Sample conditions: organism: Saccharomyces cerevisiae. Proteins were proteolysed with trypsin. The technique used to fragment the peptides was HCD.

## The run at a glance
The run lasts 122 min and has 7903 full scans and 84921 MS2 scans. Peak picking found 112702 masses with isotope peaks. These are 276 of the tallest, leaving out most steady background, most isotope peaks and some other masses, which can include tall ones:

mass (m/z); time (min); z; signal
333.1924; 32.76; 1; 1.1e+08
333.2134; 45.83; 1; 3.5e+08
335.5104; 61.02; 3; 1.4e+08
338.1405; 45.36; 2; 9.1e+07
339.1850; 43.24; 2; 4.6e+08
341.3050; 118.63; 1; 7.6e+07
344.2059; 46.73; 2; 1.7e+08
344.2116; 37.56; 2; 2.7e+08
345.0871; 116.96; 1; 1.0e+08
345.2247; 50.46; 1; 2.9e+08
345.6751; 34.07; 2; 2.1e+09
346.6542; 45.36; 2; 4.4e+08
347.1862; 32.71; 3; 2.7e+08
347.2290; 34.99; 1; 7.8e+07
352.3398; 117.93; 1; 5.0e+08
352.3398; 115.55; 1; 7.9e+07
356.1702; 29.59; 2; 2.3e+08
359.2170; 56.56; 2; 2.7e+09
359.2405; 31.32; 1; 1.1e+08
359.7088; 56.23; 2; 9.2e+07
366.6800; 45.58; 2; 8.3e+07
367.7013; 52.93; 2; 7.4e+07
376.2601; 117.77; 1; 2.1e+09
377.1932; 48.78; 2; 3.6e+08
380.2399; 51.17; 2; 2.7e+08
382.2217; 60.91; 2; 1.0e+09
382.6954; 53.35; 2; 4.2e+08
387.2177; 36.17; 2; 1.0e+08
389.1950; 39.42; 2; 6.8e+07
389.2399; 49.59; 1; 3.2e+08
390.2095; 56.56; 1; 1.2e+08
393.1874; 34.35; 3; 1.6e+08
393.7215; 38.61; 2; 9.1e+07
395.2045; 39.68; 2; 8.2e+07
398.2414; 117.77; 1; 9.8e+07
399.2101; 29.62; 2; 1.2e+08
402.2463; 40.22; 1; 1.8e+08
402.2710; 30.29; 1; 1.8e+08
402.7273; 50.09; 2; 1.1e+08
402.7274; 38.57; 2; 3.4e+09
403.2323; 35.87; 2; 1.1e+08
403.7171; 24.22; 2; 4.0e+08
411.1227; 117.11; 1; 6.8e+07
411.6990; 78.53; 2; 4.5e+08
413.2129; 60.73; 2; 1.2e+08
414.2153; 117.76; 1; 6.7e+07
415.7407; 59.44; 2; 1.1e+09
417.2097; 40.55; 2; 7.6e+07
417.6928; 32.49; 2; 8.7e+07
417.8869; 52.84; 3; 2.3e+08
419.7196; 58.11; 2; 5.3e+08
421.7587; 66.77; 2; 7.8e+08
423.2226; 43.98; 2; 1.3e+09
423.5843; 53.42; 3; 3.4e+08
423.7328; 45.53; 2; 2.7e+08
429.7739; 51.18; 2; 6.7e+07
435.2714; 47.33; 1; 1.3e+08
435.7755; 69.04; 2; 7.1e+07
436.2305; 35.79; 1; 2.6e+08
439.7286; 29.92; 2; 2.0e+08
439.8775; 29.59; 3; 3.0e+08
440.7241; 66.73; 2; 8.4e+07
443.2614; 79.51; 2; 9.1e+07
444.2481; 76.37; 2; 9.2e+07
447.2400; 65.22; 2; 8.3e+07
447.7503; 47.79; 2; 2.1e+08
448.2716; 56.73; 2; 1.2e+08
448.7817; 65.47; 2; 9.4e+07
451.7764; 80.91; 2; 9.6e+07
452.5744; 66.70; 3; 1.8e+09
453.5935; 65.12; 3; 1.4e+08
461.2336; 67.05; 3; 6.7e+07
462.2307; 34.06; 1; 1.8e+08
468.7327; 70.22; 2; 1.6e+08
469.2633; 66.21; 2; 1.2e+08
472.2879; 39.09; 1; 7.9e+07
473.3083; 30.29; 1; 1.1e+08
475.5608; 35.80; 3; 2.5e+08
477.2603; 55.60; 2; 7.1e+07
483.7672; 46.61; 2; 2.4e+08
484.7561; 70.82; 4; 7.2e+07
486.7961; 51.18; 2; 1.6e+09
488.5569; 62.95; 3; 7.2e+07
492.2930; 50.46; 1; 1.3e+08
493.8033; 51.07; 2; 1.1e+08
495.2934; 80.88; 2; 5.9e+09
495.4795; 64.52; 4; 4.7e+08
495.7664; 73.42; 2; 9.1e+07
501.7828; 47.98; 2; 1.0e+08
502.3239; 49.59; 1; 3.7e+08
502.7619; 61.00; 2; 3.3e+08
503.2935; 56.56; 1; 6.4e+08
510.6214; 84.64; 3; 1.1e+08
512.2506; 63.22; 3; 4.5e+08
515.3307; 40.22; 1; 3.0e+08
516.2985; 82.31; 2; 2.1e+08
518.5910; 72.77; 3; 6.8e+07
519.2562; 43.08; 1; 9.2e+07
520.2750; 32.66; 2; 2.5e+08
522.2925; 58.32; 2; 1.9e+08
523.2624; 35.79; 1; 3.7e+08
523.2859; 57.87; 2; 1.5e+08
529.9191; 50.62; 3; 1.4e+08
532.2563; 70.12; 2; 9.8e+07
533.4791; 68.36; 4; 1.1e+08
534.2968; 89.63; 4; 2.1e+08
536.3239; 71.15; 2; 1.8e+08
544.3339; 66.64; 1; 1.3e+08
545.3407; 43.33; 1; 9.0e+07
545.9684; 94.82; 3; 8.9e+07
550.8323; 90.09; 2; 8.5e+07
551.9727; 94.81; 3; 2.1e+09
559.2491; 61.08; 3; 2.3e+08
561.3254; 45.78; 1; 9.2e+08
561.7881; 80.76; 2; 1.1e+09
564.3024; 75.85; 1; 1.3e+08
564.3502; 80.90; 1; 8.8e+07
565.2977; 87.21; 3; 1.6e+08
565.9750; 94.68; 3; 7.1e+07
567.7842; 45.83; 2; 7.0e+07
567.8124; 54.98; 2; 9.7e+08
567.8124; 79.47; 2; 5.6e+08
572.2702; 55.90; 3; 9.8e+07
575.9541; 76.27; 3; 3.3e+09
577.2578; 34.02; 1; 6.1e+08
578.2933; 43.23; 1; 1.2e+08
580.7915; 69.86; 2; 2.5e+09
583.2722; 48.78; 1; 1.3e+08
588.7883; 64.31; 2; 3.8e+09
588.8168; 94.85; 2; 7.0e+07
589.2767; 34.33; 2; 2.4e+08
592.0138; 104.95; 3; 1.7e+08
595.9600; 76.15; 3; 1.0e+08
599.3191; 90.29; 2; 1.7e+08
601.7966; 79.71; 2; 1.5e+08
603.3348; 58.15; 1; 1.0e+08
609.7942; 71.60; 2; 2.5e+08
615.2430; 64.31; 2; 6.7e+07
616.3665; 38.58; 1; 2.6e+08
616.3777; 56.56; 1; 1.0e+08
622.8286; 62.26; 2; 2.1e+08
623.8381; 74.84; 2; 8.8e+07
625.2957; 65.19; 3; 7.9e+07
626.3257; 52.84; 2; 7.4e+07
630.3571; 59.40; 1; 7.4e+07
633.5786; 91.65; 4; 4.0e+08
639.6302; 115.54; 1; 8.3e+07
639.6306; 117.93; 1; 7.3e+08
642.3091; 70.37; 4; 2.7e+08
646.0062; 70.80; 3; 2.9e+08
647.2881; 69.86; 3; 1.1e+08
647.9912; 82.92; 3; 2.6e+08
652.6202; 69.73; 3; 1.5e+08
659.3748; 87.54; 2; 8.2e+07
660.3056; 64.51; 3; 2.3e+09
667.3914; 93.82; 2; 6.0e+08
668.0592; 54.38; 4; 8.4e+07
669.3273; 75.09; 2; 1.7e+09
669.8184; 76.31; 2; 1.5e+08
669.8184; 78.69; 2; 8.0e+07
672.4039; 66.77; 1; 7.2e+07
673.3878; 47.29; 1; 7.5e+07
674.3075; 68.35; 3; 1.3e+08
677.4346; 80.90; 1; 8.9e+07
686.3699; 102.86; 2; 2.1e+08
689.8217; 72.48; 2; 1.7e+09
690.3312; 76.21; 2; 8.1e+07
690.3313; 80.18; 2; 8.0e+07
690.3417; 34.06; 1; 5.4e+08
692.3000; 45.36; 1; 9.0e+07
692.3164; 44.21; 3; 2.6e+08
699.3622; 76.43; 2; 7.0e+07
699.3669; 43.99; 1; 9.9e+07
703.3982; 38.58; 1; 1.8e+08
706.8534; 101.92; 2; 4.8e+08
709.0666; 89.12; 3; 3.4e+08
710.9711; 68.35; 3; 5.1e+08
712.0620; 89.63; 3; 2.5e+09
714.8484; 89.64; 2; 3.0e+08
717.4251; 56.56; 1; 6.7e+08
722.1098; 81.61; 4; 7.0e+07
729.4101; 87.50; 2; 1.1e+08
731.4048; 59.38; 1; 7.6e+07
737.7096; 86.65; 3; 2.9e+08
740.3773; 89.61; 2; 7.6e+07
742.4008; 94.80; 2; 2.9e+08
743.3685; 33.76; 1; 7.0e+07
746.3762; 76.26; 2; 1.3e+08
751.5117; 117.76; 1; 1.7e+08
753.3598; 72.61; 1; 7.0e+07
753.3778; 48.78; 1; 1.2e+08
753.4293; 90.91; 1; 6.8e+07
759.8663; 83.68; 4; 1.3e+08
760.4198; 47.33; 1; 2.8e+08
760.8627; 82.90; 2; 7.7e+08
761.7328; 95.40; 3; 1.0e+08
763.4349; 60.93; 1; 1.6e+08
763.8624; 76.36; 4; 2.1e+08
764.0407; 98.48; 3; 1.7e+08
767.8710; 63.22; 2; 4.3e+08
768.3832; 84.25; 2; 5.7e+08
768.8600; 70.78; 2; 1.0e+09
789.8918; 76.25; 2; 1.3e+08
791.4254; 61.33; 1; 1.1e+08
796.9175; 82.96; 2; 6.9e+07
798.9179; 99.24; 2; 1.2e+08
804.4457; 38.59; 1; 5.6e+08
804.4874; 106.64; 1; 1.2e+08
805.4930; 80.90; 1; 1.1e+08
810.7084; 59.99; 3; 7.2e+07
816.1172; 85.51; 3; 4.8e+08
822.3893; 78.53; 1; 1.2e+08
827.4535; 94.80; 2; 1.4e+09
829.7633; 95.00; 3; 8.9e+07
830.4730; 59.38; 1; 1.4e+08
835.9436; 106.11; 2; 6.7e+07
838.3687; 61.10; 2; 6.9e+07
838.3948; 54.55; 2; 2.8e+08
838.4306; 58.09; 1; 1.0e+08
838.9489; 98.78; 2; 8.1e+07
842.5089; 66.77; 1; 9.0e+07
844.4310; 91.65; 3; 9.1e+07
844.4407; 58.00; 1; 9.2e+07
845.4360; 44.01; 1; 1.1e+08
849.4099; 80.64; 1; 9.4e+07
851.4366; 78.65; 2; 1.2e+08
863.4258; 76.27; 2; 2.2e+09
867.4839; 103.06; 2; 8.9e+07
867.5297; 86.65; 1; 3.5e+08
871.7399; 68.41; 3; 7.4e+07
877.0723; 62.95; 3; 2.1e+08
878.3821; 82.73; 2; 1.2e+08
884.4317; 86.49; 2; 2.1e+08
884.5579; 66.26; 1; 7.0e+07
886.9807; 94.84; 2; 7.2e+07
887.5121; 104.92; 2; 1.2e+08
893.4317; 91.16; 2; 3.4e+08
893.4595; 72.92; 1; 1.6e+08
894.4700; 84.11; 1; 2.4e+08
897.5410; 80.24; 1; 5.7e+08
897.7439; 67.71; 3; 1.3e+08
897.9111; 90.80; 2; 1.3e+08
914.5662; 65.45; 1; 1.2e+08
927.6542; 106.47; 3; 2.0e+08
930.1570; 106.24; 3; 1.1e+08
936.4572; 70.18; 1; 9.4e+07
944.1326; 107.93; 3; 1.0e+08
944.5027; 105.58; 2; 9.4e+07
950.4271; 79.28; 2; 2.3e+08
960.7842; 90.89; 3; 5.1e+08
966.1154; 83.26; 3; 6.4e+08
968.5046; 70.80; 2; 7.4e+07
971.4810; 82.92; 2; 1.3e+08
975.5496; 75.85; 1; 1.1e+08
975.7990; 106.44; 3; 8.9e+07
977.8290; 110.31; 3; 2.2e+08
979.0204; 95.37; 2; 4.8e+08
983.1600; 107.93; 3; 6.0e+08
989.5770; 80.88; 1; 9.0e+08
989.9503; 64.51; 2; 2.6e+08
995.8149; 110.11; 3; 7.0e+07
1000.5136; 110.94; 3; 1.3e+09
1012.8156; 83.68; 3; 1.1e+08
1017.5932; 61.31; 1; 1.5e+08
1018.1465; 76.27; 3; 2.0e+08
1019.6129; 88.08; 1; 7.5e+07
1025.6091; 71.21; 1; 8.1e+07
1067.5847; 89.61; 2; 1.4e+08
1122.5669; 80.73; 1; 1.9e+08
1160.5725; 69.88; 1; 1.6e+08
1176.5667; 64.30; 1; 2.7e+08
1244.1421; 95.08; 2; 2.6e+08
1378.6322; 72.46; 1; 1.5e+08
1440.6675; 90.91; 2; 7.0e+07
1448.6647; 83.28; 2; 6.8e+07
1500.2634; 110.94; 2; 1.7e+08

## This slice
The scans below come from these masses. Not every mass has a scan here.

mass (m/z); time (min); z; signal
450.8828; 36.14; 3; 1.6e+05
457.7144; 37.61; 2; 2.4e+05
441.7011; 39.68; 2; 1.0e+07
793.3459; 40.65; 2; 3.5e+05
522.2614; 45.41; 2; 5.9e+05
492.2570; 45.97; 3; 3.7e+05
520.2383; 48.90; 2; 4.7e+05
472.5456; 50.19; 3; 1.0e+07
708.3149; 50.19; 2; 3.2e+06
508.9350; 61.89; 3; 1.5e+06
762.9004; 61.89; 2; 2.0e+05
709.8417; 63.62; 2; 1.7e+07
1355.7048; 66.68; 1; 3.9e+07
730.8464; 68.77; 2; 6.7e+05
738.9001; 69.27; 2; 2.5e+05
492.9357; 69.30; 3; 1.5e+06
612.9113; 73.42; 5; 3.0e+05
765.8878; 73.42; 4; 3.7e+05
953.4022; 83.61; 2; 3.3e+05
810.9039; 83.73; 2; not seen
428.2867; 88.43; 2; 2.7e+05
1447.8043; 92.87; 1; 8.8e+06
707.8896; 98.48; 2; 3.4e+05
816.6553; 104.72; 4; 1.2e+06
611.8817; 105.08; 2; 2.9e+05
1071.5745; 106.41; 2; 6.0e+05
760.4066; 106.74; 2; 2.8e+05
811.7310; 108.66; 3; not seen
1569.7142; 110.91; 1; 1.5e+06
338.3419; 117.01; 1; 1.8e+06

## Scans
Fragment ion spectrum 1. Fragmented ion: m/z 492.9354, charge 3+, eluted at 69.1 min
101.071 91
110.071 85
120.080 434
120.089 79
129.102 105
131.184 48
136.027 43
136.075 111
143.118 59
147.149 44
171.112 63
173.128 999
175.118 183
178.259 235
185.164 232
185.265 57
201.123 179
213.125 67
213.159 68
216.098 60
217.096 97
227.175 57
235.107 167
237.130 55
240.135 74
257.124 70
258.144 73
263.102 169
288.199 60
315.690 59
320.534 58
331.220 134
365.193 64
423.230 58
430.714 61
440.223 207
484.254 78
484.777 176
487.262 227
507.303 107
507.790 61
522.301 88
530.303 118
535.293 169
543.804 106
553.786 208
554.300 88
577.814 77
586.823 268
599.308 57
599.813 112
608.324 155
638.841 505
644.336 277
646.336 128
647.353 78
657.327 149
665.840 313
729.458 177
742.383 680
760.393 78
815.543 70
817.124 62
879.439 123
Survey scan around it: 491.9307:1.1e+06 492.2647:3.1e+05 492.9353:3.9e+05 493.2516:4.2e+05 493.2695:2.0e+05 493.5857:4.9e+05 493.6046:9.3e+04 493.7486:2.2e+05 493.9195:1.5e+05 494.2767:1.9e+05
Putative IDs:
- TVGIGGLHPDNIQR (prob. 99%)
What each peak is: 101.071 (immonium Q), 110.071 (immonium H), 173.128 (a2), 175.118 (y1), 201.123 (b2), 240.135 (b3-H2O), 258.144 (b3), 365.193 (int. GGLH), 440.223 (y7²⁺), 487.262 (p-NH3³⁺), 530.303 (y4), 553.786 (y10²⁺), 638.841 (y12²⁺), 742.383 (y6), 879.439 (y7)

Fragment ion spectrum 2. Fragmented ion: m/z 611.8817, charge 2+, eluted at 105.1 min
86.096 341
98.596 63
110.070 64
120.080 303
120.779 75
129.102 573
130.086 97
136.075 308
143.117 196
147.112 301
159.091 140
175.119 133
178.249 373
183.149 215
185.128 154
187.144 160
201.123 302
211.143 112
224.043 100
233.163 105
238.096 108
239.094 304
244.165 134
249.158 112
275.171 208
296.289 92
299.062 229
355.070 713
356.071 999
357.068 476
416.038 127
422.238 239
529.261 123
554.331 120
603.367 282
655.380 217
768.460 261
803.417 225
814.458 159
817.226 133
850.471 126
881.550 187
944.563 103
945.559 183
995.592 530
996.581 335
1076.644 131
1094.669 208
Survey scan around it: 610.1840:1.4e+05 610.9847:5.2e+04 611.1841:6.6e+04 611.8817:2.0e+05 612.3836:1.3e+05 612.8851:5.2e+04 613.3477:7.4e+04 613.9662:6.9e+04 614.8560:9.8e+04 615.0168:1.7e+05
Putative IDs:
- KVNLITFFLK (prob. 99%)
What each peak is: 86.096 (immonium L/I), 120.080 (immonium F), 129.102 (y1-H2O), 130.086 (y1-NH3), 147.112 (y1), 211.143 (b2-NH3), 554.331 (y4), 603.367 (p-NH3²⁺), 655.380 (y5), 768.460 (y6), 881.550 (y7), 945.559 (b8-H2O), 995.592 (y8), 1076.644 (b9), 1094.669 (y9)

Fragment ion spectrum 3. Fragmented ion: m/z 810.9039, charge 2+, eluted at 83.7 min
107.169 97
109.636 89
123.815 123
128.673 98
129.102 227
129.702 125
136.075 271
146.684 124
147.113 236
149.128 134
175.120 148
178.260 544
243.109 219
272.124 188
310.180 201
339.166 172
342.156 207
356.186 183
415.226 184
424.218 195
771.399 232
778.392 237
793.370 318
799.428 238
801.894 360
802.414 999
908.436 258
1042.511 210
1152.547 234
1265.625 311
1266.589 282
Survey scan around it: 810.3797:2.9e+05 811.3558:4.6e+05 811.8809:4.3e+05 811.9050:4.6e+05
Putative IDs:
- QNLLEDHSFINYK (prob. 99%)
What each peak is: 129.102 (y1-H2O), 136.075 (immonium Y), 147.113 (y1), 243.109 (b2), 310.180 (y2), 339.166 (b3-NH3), 356.186 (b3), 424.218 (y3), 771.399 (y6), 801.894 (p-H2O²⁺), 1152.547 (y9), 1265.625 (y10)

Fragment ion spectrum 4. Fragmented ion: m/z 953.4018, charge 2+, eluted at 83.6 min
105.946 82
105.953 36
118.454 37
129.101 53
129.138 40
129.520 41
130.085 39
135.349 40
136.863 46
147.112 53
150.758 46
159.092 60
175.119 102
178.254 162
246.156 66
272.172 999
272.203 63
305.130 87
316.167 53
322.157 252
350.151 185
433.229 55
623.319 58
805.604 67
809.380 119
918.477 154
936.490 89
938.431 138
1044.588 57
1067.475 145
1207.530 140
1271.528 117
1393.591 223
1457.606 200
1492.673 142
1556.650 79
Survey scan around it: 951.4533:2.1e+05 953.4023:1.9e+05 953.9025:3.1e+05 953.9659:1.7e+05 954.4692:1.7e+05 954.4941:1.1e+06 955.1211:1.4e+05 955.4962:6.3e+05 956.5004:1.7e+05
Putative IDs:
- WYVGEGM(ox)EEGEFTEAR (prob. 99%)
What each peak is: 159.092 (immonium W), 175.119 (y1), 246.156 (y2), 322.157 (a2), 350.151 (b2), 623.319 (y5), 809.380 (y7), 938.431 (y8), 1067.475 (y9), 1207.530 (y11-CH4SO), 1271.528 (y11), 1393.591 (y13-CH4SO), 1457.606 (y13), 1556.650 (y14)

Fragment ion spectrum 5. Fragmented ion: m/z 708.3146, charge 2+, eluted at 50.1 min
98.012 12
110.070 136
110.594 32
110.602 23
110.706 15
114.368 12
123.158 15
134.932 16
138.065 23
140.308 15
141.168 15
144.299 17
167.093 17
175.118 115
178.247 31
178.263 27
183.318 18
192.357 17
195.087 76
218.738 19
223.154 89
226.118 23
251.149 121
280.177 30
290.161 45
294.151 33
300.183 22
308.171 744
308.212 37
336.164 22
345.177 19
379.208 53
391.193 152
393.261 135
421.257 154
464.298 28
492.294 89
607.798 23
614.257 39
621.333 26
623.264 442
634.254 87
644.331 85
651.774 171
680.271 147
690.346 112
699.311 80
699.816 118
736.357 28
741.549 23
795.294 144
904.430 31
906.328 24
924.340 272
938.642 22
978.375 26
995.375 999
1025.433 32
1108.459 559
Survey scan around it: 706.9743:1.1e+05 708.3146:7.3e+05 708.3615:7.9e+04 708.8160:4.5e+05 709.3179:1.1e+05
Putative IDs:
- IGHLAEDC[+71.0371]DSER (prob. 90%)
What each peak is: 110.070 (immonium H), 167.093 (int. GH-CO), 175.118 (y1), 195.087 (int. GH), 223.154 (int. HL-CO), 251.149 (int. HL), 280.177 (a3), 290.161 (b3-H2O), 308.171 (b3), 379.208 (int. GHLA), 391.193 (y3), 393.261 (a4), 421.257 (b4), 464.298 (a5), 492.294 (b5), 614.257 (y10-H2O²⁺), 621.333 (b6), 623.264 (y10²⁺), 651.774 (y11²⁺), 680.271 (y5), 699.311 (p-H2O²⁺), 699.816 (p-H2O²⁺+i), 736.357 (b7), 795.294 (y6), 906.328 (y7-H2O), 924.340 (y7), 995.375 (y8), 1025.433 (b9), 1108.459 (y9)

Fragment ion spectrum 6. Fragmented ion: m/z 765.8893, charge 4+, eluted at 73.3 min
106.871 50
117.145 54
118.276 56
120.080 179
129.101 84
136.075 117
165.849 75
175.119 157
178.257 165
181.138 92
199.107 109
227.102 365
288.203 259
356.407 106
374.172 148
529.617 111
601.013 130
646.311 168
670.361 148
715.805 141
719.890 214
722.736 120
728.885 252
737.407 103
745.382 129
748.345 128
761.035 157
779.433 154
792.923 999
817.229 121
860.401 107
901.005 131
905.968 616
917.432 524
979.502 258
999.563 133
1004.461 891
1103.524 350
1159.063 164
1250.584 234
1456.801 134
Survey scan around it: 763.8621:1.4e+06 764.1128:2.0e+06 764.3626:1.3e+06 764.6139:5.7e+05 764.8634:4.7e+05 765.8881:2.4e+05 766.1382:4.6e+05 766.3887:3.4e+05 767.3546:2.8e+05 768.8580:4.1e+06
Putative IDs:
- KIFHQHGIHSATVQPEFVSGDVNEDIR (prob. 90%)
What each peak is: 120.080 (immonium F), 175.119 (y1), 199.107 (int. PE-CO), 227.102 (int. PE), 288.203 (y2), 374.172 (int. PEF), 646.311 (y5), 670.361 (b12-H2O²⁺), 719.890 (b13-H2O²⁺), 728.885 (b13²⁺), 745.382 (y6), 792.923 (b14²⁺), 860.401 (y7), 905.968 (b16²⁺), 917.432 (y8), 979.502 (b17²⁺), 1004.461 (y9), 1103.524 (y10), 1250.584 (y11), 1456.801 (b13)

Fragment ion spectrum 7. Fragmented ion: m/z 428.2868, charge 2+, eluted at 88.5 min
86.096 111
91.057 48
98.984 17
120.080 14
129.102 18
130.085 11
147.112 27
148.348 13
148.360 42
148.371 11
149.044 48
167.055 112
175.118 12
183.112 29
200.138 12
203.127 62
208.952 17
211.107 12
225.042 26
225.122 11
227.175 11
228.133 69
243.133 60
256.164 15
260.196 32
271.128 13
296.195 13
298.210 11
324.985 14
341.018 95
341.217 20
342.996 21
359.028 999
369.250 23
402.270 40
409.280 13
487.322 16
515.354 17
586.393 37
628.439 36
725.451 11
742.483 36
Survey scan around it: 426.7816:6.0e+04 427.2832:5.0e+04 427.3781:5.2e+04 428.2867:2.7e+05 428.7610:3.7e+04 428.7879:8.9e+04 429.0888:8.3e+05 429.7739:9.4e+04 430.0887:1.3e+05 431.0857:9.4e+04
Putative IDs:
- INLIAAIK (prob. 99%)
What each peak is: 86.096 (immonium L/I), 129.102 (y1-H2O), 130.085 (y1-NH3), 147.112 (y1), 200.138 (a2), 211.107 (b2-NH3), 228.133 (b2), 260.196 (y2), 341.217 (b3), 402.270 (y4), 515.354 (y5), 628.439 (y6), 725.451 (y7-NH3), 742.483 (y7)

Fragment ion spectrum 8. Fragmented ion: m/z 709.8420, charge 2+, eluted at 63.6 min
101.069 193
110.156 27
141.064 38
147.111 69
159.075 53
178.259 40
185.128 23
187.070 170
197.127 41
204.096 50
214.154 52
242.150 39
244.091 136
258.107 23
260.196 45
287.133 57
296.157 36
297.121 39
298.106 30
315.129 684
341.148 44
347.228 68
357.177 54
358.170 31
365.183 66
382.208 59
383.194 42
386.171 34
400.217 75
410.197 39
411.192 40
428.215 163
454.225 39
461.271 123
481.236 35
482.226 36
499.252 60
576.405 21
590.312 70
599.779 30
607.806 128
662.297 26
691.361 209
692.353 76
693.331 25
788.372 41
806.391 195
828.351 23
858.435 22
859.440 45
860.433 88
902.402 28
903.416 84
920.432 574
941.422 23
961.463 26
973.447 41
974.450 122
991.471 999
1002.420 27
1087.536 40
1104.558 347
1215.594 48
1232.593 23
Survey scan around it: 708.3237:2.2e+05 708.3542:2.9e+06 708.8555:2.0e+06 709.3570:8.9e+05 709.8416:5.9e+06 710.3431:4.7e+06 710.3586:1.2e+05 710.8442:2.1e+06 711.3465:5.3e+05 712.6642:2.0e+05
Putative IDs:
- ADQLANDTENSLK (prob. 80%)
- ADQLANDTENSIK (prob. 20%)
These differ only by I and L, which have the same mass.
What each peak is (top candidate): 101.069 (immonium Q), 147.111 (y1), 159.075 (a2), 185.128 (int. LA), 187.070 (b2), 214.154 (int. QL-CO), 242.150 (int. QL), 244.091 (int. DQ), 260.196 (y2), 287.133 (a3), 297.121 (b3-H2O), 298.106 (b3-NH3), 315.129 (b3), 347.228 (y3), 357.177 (int. DQL), 400.217 (a4), 410.197 (b4-H2O), 411.192 (b4-NH3), 428.215 (b4), 461.271 (y4), 481.236 (b5-H2O), 482.226 (b5-NH3), 499.252 (b5), 590.312 (y5), 607.806 (y11-H2O²⁺), 691.361 (y6), 788.372 (y7-H2O), 806.391 (y7), 903.416 (y8-NH3), 920.432 (y8), 973.447 (y9-H2O), 974.450 (y9-NH3), 991.471 (y9), 1087.536 (y10-NH3), 1104.558 (y10), 1215.594 (y11-NH3), 1232.593 (y11)

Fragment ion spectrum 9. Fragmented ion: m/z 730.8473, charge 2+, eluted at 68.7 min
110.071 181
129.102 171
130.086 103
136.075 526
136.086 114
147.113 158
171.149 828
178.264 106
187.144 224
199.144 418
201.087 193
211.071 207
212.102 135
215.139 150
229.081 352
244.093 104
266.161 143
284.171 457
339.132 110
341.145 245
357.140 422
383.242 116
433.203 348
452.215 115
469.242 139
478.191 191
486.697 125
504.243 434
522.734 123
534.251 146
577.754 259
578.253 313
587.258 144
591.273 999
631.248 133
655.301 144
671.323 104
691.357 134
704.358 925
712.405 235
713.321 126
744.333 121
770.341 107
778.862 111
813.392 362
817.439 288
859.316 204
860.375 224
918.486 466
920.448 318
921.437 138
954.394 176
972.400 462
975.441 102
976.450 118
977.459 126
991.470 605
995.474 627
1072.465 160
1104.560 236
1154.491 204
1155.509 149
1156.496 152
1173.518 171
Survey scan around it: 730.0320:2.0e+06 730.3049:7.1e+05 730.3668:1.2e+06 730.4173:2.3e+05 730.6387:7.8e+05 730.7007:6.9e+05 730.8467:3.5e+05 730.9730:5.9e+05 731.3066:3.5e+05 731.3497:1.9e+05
Putative IDs:
- (ac)-ADQLANDTENSLK (prob. 50%)
- (ac)-ADQLANDTENSIK (prob. 25%)
These differ only by I and L, which have the same mass.
What each peak is (top candidate): 129.102 (y1-H2O), 130.086 (y1-NH3), 147.113 (y1), 201.087 (a2), 211.071 (b2-H2O), 229.081 (b2), 339.132 (b3-H2O), 357.140 (b3), 452.215 (b4-H2O), 655.301 (b6), 691.357 (y6), 770.341 (b7), 920.448 (y8), 991.470 (y9), 1104.560 (y10)

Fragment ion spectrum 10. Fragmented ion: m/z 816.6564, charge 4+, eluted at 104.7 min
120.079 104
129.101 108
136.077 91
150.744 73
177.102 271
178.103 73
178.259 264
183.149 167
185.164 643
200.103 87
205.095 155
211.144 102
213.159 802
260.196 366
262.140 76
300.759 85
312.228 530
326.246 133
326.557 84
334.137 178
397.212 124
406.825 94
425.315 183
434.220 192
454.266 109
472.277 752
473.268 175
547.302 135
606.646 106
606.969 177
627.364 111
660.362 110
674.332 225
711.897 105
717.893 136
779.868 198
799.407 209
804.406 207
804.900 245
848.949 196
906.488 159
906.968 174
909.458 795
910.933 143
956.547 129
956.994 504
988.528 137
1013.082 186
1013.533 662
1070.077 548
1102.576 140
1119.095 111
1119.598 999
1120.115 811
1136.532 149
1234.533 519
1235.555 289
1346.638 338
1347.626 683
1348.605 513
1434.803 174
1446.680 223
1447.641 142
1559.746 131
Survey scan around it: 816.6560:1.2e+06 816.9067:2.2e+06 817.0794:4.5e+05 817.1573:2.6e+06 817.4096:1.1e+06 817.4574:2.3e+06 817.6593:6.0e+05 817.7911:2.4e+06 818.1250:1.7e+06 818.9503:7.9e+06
Putative IDs:
- GFEIDAYHETALVPIADLFNHHVSDPDLK (prob. 90%)
What each peak is: 120.079 (immonium F), 129.101 (y1-H2O), 136.077 (immonium Y), 177.102 (a2), 178.103 (a2+i), 205.095 (b2), 260.196 (y2), 334.137 (b3), 454.266 (y4-H2O), 472.277 (y4), 606.646 (y16³⁺), 674.332 (y6), 804.406 (y14²⁺), 804.900 (y14²⁺+i), 909.458 (y16²⁺), 1234.533 (b11), 1347.626 (b12), 1446.680 (b13)

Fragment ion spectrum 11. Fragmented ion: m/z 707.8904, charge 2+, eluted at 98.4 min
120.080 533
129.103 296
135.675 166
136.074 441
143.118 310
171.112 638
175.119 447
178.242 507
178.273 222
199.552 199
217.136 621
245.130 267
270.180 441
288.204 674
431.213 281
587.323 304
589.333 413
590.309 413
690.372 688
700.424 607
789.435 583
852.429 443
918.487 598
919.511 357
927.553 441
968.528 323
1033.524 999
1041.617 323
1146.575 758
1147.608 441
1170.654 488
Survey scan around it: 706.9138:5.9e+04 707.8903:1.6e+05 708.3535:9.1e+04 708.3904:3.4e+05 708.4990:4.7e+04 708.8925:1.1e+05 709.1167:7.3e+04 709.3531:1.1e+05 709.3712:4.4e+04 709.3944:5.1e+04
Putative IDs:
- MIENNLLAIDIR (prob. 99%)
What each peak is: 175.119 (y1), 217.136 (a2), 245.130 (b2), 288.204 (y2), 700.424 (y6), 927.553 (y8), 1041.617 (y9), 1170.654 (y10)

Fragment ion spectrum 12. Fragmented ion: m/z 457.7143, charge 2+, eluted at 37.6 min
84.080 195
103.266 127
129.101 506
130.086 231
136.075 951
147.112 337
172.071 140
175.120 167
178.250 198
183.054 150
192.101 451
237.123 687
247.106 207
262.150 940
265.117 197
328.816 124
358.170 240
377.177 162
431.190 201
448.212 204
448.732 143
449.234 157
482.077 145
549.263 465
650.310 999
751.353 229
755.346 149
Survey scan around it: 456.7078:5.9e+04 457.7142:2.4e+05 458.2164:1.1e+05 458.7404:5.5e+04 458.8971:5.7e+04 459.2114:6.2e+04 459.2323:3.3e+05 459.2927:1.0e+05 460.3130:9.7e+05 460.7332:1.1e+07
Putative IDs:
- YTTTADSR (prob. 99%)
What each peak is: 136.075 (immonium Y), 175.120 (y1), 237.123 (a2), 247.106 (b2-H2O), 262.150 (y2), 265.117 (b2), 377.177 (y3), 431.190 (y4-NH3), 448.212 (y4), 549.263 (y5), 650.310 (y6), 751.353 (y7)

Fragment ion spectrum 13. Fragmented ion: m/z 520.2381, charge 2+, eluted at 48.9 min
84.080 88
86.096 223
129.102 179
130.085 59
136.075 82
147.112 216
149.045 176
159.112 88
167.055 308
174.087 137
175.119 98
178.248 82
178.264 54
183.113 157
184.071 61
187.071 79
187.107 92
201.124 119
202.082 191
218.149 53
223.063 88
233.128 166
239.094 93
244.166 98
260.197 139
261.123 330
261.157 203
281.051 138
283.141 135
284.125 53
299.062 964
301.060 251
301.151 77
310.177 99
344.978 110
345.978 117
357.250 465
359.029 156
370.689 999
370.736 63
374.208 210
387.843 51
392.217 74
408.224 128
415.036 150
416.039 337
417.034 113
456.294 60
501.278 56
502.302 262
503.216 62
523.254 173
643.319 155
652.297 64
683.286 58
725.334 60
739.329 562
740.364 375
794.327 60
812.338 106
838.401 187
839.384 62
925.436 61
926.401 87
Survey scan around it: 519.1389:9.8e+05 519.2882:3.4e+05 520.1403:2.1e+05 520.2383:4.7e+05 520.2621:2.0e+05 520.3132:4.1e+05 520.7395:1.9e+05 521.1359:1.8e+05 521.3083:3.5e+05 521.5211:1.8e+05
Putative IDs:
- NSVSEN(deam)NFK (prob. 95%)
What each peak is: 84.080 (immonium K-NH3), 129.102 (y1-H2O), 130.085 (y1-NH3), 147.112 (y1), 174.087 (a2), 184.071 (b2-H2O), 202.082 (b2), 283.141 (b3-H2O), 284.125 (b3-NH3), 301.151 (b3), 408.224 (y3), 523.254 (y4), 652.297 (y5), 739.329 (y6), 838.401 (y7), 925.436 (y8)

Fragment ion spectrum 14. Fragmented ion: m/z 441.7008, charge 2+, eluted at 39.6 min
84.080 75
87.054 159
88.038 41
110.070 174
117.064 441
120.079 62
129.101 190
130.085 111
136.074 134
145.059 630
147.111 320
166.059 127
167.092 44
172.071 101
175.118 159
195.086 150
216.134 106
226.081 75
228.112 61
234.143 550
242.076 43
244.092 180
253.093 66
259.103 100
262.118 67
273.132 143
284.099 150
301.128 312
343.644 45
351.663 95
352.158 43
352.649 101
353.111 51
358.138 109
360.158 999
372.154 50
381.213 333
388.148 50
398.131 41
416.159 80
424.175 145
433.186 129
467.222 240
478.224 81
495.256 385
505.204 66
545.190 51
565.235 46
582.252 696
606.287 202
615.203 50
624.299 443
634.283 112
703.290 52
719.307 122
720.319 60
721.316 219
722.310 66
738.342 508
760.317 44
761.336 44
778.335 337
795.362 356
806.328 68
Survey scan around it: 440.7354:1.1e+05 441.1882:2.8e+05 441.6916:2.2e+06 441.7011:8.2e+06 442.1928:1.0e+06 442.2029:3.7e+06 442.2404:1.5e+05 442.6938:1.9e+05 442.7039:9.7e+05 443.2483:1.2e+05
Putative IDs:
- SGNENFSK (prob. 99%)
What each peak is: 84.080 (immonium K-NH3), 87.054 (immonium N), 117.064 (a2), 120.079 (immonium F), 129.101 (y1-H2O), 130.085 (y1-NH3), 145.059 (b2), 147.111 (y1), 172.071 (int. GN), 216.134 (y2-H2O), 226.081 (int. NE-H2O), 234.143 (y2), 242.076 (b3-NH3), 244.092 (int. NE), 259.103 (b3), 262.118 (int. NF), 358.138 (int. NEN), 381.213 (y3), 388.148 (b4), 433.186 (p-NH3²⁺), 478.224 (y4-NH3), 495.256 (y4), 505.204 (int. NENF), 606.287 (y5-H2O), 624.299 (y5), 721.316 (y6-NH3), 738.342 (y6), 778.335 (y7-NH3), 795.362 (y7)

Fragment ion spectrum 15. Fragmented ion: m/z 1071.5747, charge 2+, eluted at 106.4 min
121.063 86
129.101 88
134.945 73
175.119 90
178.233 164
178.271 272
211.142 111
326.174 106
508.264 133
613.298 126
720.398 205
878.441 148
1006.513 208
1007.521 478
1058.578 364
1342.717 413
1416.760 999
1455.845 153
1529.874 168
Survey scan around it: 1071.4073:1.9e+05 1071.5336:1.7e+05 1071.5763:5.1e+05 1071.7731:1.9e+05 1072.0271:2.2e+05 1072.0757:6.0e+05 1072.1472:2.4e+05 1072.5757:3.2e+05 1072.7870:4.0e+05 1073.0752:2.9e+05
Putative IDs:
- LPVEC[+71.0371]LPNFPIQPSLTFR (prob. 90%)
What each peak is: 175.119 (y1), 211.142 (b2), 613.298 (b5), 720.398 (y6), 1006.513 (y17-NH3²⁺), 1416.760 (y12)

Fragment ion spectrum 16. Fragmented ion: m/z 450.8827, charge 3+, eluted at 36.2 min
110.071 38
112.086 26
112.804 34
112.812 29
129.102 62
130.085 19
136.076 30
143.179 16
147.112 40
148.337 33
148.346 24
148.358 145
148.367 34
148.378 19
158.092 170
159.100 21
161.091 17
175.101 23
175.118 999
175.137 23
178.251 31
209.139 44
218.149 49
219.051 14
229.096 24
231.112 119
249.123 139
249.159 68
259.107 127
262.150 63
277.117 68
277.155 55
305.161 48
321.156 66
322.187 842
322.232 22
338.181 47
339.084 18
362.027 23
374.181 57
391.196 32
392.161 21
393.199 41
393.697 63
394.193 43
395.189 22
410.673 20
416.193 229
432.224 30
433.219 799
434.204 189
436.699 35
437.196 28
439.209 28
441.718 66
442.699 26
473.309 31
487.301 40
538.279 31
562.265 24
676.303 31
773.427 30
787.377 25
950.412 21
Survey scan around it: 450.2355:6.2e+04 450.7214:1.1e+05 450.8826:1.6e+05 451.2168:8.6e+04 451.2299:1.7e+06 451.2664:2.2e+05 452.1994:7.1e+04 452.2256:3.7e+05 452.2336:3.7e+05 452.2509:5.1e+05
Putative IDs:
- HVAMVHNNADSR (prob. 95%)
What each peak is: 110.071 (immonium H), 112.086 (immonium R-NH3), 158.092 (y1-NH3), 175.118 (y1), 209.139 (a2), 262.150 (y2), 395.189 (b7²⁺), 439.209 (b4), 538.279 (b5), 562.265 (y5), 676.303 (y6)

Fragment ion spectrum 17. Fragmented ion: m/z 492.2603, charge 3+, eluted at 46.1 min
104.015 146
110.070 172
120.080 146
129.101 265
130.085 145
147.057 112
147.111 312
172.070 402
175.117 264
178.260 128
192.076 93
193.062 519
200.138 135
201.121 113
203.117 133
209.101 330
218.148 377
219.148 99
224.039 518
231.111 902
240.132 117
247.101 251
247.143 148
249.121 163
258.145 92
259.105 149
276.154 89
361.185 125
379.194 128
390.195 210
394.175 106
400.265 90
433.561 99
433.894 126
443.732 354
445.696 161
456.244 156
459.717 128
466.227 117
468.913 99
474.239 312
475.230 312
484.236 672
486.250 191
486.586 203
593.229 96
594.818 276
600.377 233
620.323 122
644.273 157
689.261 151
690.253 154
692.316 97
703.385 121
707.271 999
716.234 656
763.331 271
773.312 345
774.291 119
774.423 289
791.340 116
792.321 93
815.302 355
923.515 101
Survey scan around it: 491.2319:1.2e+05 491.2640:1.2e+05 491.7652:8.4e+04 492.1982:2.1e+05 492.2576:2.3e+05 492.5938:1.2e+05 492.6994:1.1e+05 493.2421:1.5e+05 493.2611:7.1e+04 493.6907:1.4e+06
Putative IDs:
- ASQHQWHSLKPR (prob. 60%)
What each peak is: 110.070 (immonium H), 175.117 (y1), 400.265 (y3), 486.250 (p-H2O³⁺), 486.586 (p-NH3³⁺), 594.818 (y9²⁺), 600.377 (y5), 923.515 (y7)

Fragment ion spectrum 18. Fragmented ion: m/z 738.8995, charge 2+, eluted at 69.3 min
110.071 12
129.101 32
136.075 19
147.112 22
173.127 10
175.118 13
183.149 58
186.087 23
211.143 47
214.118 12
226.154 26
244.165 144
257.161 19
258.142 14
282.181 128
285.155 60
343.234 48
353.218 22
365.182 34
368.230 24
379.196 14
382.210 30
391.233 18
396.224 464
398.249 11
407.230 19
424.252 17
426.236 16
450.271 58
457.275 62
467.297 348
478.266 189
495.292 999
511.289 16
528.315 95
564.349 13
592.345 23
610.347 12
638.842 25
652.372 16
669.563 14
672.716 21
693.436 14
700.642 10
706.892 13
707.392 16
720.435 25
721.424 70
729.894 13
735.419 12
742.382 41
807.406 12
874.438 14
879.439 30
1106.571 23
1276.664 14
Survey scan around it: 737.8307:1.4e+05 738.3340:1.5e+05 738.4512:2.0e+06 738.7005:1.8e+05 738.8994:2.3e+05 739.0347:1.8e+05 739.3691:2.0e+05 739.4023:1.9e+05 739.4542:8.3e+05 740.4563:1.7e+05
The same neutral mass as scan 1, in a different charge state and at about the same time. Recurring here: that scan's b3, y1, y6, y7 and y12²⁺.
Putative IDs:
- TVGIGGLHPDNIQR (prob. 90%)
What each peak is: 110.071 (immonium H), 173.127 (a2), 175.118 (y1), 258.142 (b3), 353.218 (b4-H2O), 398.249 (y3-H2O), 638.842 (y12²⁺), 729.894 (p-H2O²⁺), 735.419 (b8), 742.382 (y6), 879.439 (y7), 1106.571 (y10), 1276.664 (y12)

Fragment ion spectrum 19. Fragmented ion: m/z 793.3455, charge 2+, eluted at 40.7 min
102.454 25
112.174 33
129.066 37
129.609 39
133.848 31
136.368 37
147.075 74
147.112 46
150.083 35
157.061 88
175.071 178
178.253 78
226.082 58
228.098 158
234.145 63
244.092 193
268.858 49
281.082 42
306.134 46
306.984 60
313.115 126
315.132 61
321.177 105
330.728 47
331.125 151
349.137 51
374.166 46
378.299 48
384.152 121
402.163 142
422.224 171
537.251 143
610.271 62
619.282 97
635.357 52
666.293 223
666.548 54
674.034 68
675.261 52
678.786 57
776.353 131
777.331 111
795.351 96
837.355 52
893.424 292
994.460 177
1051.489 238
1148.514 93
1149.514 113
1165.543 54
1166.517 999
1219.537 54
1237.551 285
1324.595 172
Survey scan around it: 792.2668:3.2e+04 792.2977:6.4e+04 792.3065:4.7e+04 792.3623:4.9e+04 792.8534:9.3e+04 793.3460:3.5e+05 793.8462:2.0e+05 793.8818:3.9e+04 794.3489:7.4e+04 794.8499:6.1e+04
Putative IDs:
- SSSSAN(deam)GTVQEDTSSK (prob. 99%)
What each peak is: 147.075 (a2), 147.112 (y1), 157.061 (b2-H2O), 175.071 (b2), 234.145 (y2), 244.092 (b3-H2O), 321.177 (y3), 331.125 (b4-H2O), 349.137 (b4), 402.163 (b5-H2O), 422.224 (y4), 537.251 (y5), 610.271 (y12-H2O²⁺), 619.282 (y12²⁺), 666.293 (y6), 675.261 (b8-H2O), 776.353 (y7-H2O), 777.331 (y7-NH3), 893.424 (y8), 994.460 (y9), 1051.489 (y10), 1148.514 (y11-H2O), 1149.514 (y11-H2O+i), 1166.517 (y11), 1219.537 (y12-H2O), 1237.551 (y12), 1324.595 (y13)

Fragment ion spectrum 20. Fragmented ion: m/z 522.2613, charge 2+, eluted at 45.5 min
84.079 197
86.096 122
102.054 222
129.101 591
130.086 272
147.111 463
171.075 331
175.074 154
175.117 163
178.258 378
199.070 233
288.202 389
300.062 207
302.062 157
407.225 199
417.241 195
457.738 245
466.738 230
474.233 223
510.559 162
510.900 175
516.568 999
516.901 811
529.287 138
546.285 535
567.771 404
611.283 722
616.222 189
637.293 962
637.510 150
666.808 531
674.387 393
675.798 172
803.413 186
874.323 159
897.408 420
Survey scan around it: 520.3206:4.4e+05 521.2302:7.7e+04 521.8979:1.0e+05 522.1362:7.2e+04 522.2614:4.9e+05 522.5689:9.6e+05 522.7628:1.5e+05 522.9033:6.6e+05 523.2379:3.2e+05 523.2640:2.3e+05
Putative IDs:
- TRSEYPYK (prob. 85%)
What each peak is: 84.079 (immonium K-NH3), 102.054 (immonium E), 129.101 (y1-H2O), 130.086 (y1-NH3), 147.111 (y1), 407.225 (y3), 474.233 (b4), 637.293 (b5), 897.408 (b7)

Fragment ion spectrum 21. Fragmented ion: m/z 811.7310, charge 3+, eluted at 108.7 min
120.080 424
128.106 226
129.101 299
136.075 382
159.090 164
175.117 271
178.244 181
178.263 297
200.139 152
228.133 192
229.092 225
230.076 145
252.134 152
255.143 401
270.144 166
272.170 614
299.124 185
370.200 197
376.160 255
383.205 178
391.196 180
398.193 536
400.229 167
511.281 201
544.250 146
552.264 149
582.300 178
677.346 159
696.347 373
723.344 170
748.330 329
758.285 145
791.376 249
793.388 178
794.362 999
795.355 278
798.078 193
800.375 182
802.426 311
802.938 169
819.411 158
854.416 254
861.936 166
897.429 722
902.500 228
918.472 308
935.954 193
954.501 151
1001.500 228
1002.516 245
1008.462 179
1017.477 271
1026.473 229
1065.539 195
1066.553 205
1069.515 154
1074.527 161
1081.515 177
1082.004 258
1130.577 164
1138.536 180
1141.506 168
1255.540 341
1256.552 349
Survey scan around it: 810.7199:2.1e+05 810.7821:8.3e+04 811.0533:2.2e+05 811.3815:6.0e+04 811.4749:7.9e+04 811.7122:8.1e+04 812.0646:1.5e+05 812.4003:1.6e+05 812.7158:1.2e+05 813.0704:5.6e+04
Putative IDs:
- KFPYPWVFLNDEPFTEEFK (prob. 99%)
What each peak is: 120.080 (immonium F), 129.101 (y1-H2O), 136.075 (immonium Y), 159.090 (immonium W), 383.205 (int. PWV), 544.250 (int. PYPW), 552.264 (y4), 800.375 (y6), 819.411 (b6), 897.429 (y7), 918.472 (b7), 1008.462 (y8-H2O), 1026.473 (y8), 1065.539 (b8), 1141.506 (y9), 1255.540 (y10), 1256.552 (y10+i)

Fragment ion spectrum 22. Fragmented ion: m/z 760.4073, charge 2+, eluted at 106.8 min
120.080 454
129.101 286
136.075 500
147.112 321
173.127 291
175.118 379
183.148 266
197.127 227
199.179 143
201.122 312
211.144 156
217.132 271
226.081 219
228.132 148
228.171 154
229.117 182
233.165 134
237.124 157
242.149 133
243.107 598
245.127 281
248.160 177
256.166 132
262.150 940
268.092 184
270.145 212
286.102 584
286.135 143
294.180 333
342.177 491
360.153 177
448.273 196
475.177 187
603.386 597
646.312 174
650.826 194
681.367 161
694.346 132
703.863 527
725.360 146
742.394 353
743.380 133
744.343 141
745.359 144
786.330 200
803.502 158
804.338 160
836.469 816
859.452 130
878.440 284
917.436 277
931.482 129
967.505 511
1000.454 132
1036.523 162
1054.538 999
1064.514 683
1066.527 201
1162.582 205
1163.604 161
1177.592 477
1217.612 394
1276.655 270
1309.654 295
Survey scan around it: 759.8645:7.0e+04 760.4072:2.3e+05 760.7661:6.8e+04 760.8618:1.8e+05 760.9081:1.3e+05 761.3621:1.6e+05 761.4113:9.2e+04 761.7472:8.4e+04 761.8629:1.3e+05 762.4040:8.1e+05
Putative IDs:
- LPFDDESIPVLFK (prob. 99%)
What each peak is: 120.080 (immonium F), 129.101 (y1-H2O), 147.112 (y1), 183.148 (a2), 211.144 (b2), 294.180 (y2), 360.153 (int. PFD), 603.386 (y5), 703.863 (y12²⁺), 786.330 (b7-H2O), 803.502 (y7), 804.338 (b7), 1162.582 (y10), 1309.654 (y11)

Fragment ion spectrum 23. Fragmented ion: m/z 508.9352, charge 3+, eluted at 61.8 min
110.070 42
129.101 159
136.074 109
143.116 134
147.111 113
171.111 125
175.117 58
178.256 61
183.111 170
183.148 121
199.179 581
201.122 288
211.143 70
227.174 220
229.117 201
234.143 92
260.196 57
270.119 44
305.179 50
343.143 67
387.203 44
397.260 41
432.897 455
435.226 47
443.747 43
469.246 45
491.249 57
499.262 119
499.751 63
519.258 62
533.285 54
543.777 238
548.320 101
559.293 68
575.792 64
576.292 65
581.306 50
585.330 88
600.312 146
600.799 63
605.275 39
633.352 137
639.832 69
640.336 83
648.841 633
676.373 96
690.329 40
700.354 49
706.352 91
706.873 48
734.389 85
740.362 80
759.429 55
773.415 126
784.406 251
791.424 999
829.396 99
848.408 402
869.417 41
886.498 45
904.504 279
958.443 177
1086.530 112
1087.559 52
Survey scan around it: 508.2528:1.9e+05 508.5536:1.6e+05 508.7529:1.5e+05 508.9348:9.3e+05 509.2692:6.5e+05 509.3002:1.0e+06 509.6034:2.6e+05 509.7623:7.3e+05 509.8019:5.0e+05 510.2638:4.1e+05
Putative IDs:
- LDPLKEEDSTHLK (prob. 99%)
What each peak is: 110.070 (immonium H), 129.101 (y1-H2O), 147.111 (y1), 201.122 (a2), 229.117 (b2), 260.196 (y2), 397.260 (y3), 432.897 (y11³⁺), 543.777 (y9²⁺), 585.330 (y5), 600.312 (y10²⁺), 639.832 (y11-H2O²⁺), 640.336 (y11-NH3²⁺), 648.841 (y11²⁺), 700.354 (y6), 706.352 (y12²⁺), 829.396 (y7), 958.443 (y8), 1086.530 (y9)

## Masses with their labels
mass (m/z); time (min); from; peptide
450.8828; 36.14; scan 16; HVAMVHNNADSR
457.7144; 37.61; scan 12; YTTTADSR
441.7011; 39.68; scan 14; SGNENFSK
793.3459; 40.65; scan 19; SSSSAN(deam)GTVQEDTSSK
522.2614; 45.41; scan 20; TRSEYPYK
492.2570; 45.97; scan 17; ASQHQWHSLKPR (uncertain)
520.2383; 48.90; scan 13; NSVSEN(deam)NFK
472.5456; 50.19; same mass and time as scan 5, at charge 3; IGHLAEDC[+71.0371]DSER
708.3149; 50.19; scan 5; IGHLAEDC[+71.0371]DSER
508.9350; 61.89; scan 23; LDPLKEEDSTHLK
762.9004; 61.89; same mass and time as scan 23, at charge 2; LDPLKEEDSTHLK
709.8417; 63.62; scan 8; ADQLANDTENSLK (I or L uncertain)
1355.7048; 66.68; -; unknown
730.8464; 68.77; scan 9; (ac)-ADQLANDTENSLK (uncertain)
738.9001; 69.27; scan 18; TVGIGGLHPDNIQR
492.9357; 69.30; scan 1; TVGIGGLHPDNIQR
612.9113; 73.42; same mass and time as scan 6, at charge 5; KIFHQHGIHSATVQPEFVSGDVNEDIR
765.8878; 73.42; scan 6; KIFHQHGIHSATVQPEFVSGDVNEDIR
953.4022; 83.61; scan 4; WYVGEGM(ox)EEGEFTEAR
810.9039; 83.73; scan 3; QNLLEDHSFINYK
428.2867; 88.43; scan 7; INLIAAIK
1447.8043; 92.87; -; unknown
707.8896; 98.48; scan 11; MIENNLLAIDIR
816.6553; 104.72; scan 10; GFEIDAYHETALVPIADLFNHHVSDPDLK
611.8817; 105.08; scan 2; KVNLITFFLK
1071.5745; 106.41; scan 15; LPVEC[+71.0371]LPNFPIQPSLTFR
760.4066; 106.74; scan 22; LPFDDESIPVLFK
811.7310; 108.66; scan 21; KFPYPWVFLNDEPFTEEFK
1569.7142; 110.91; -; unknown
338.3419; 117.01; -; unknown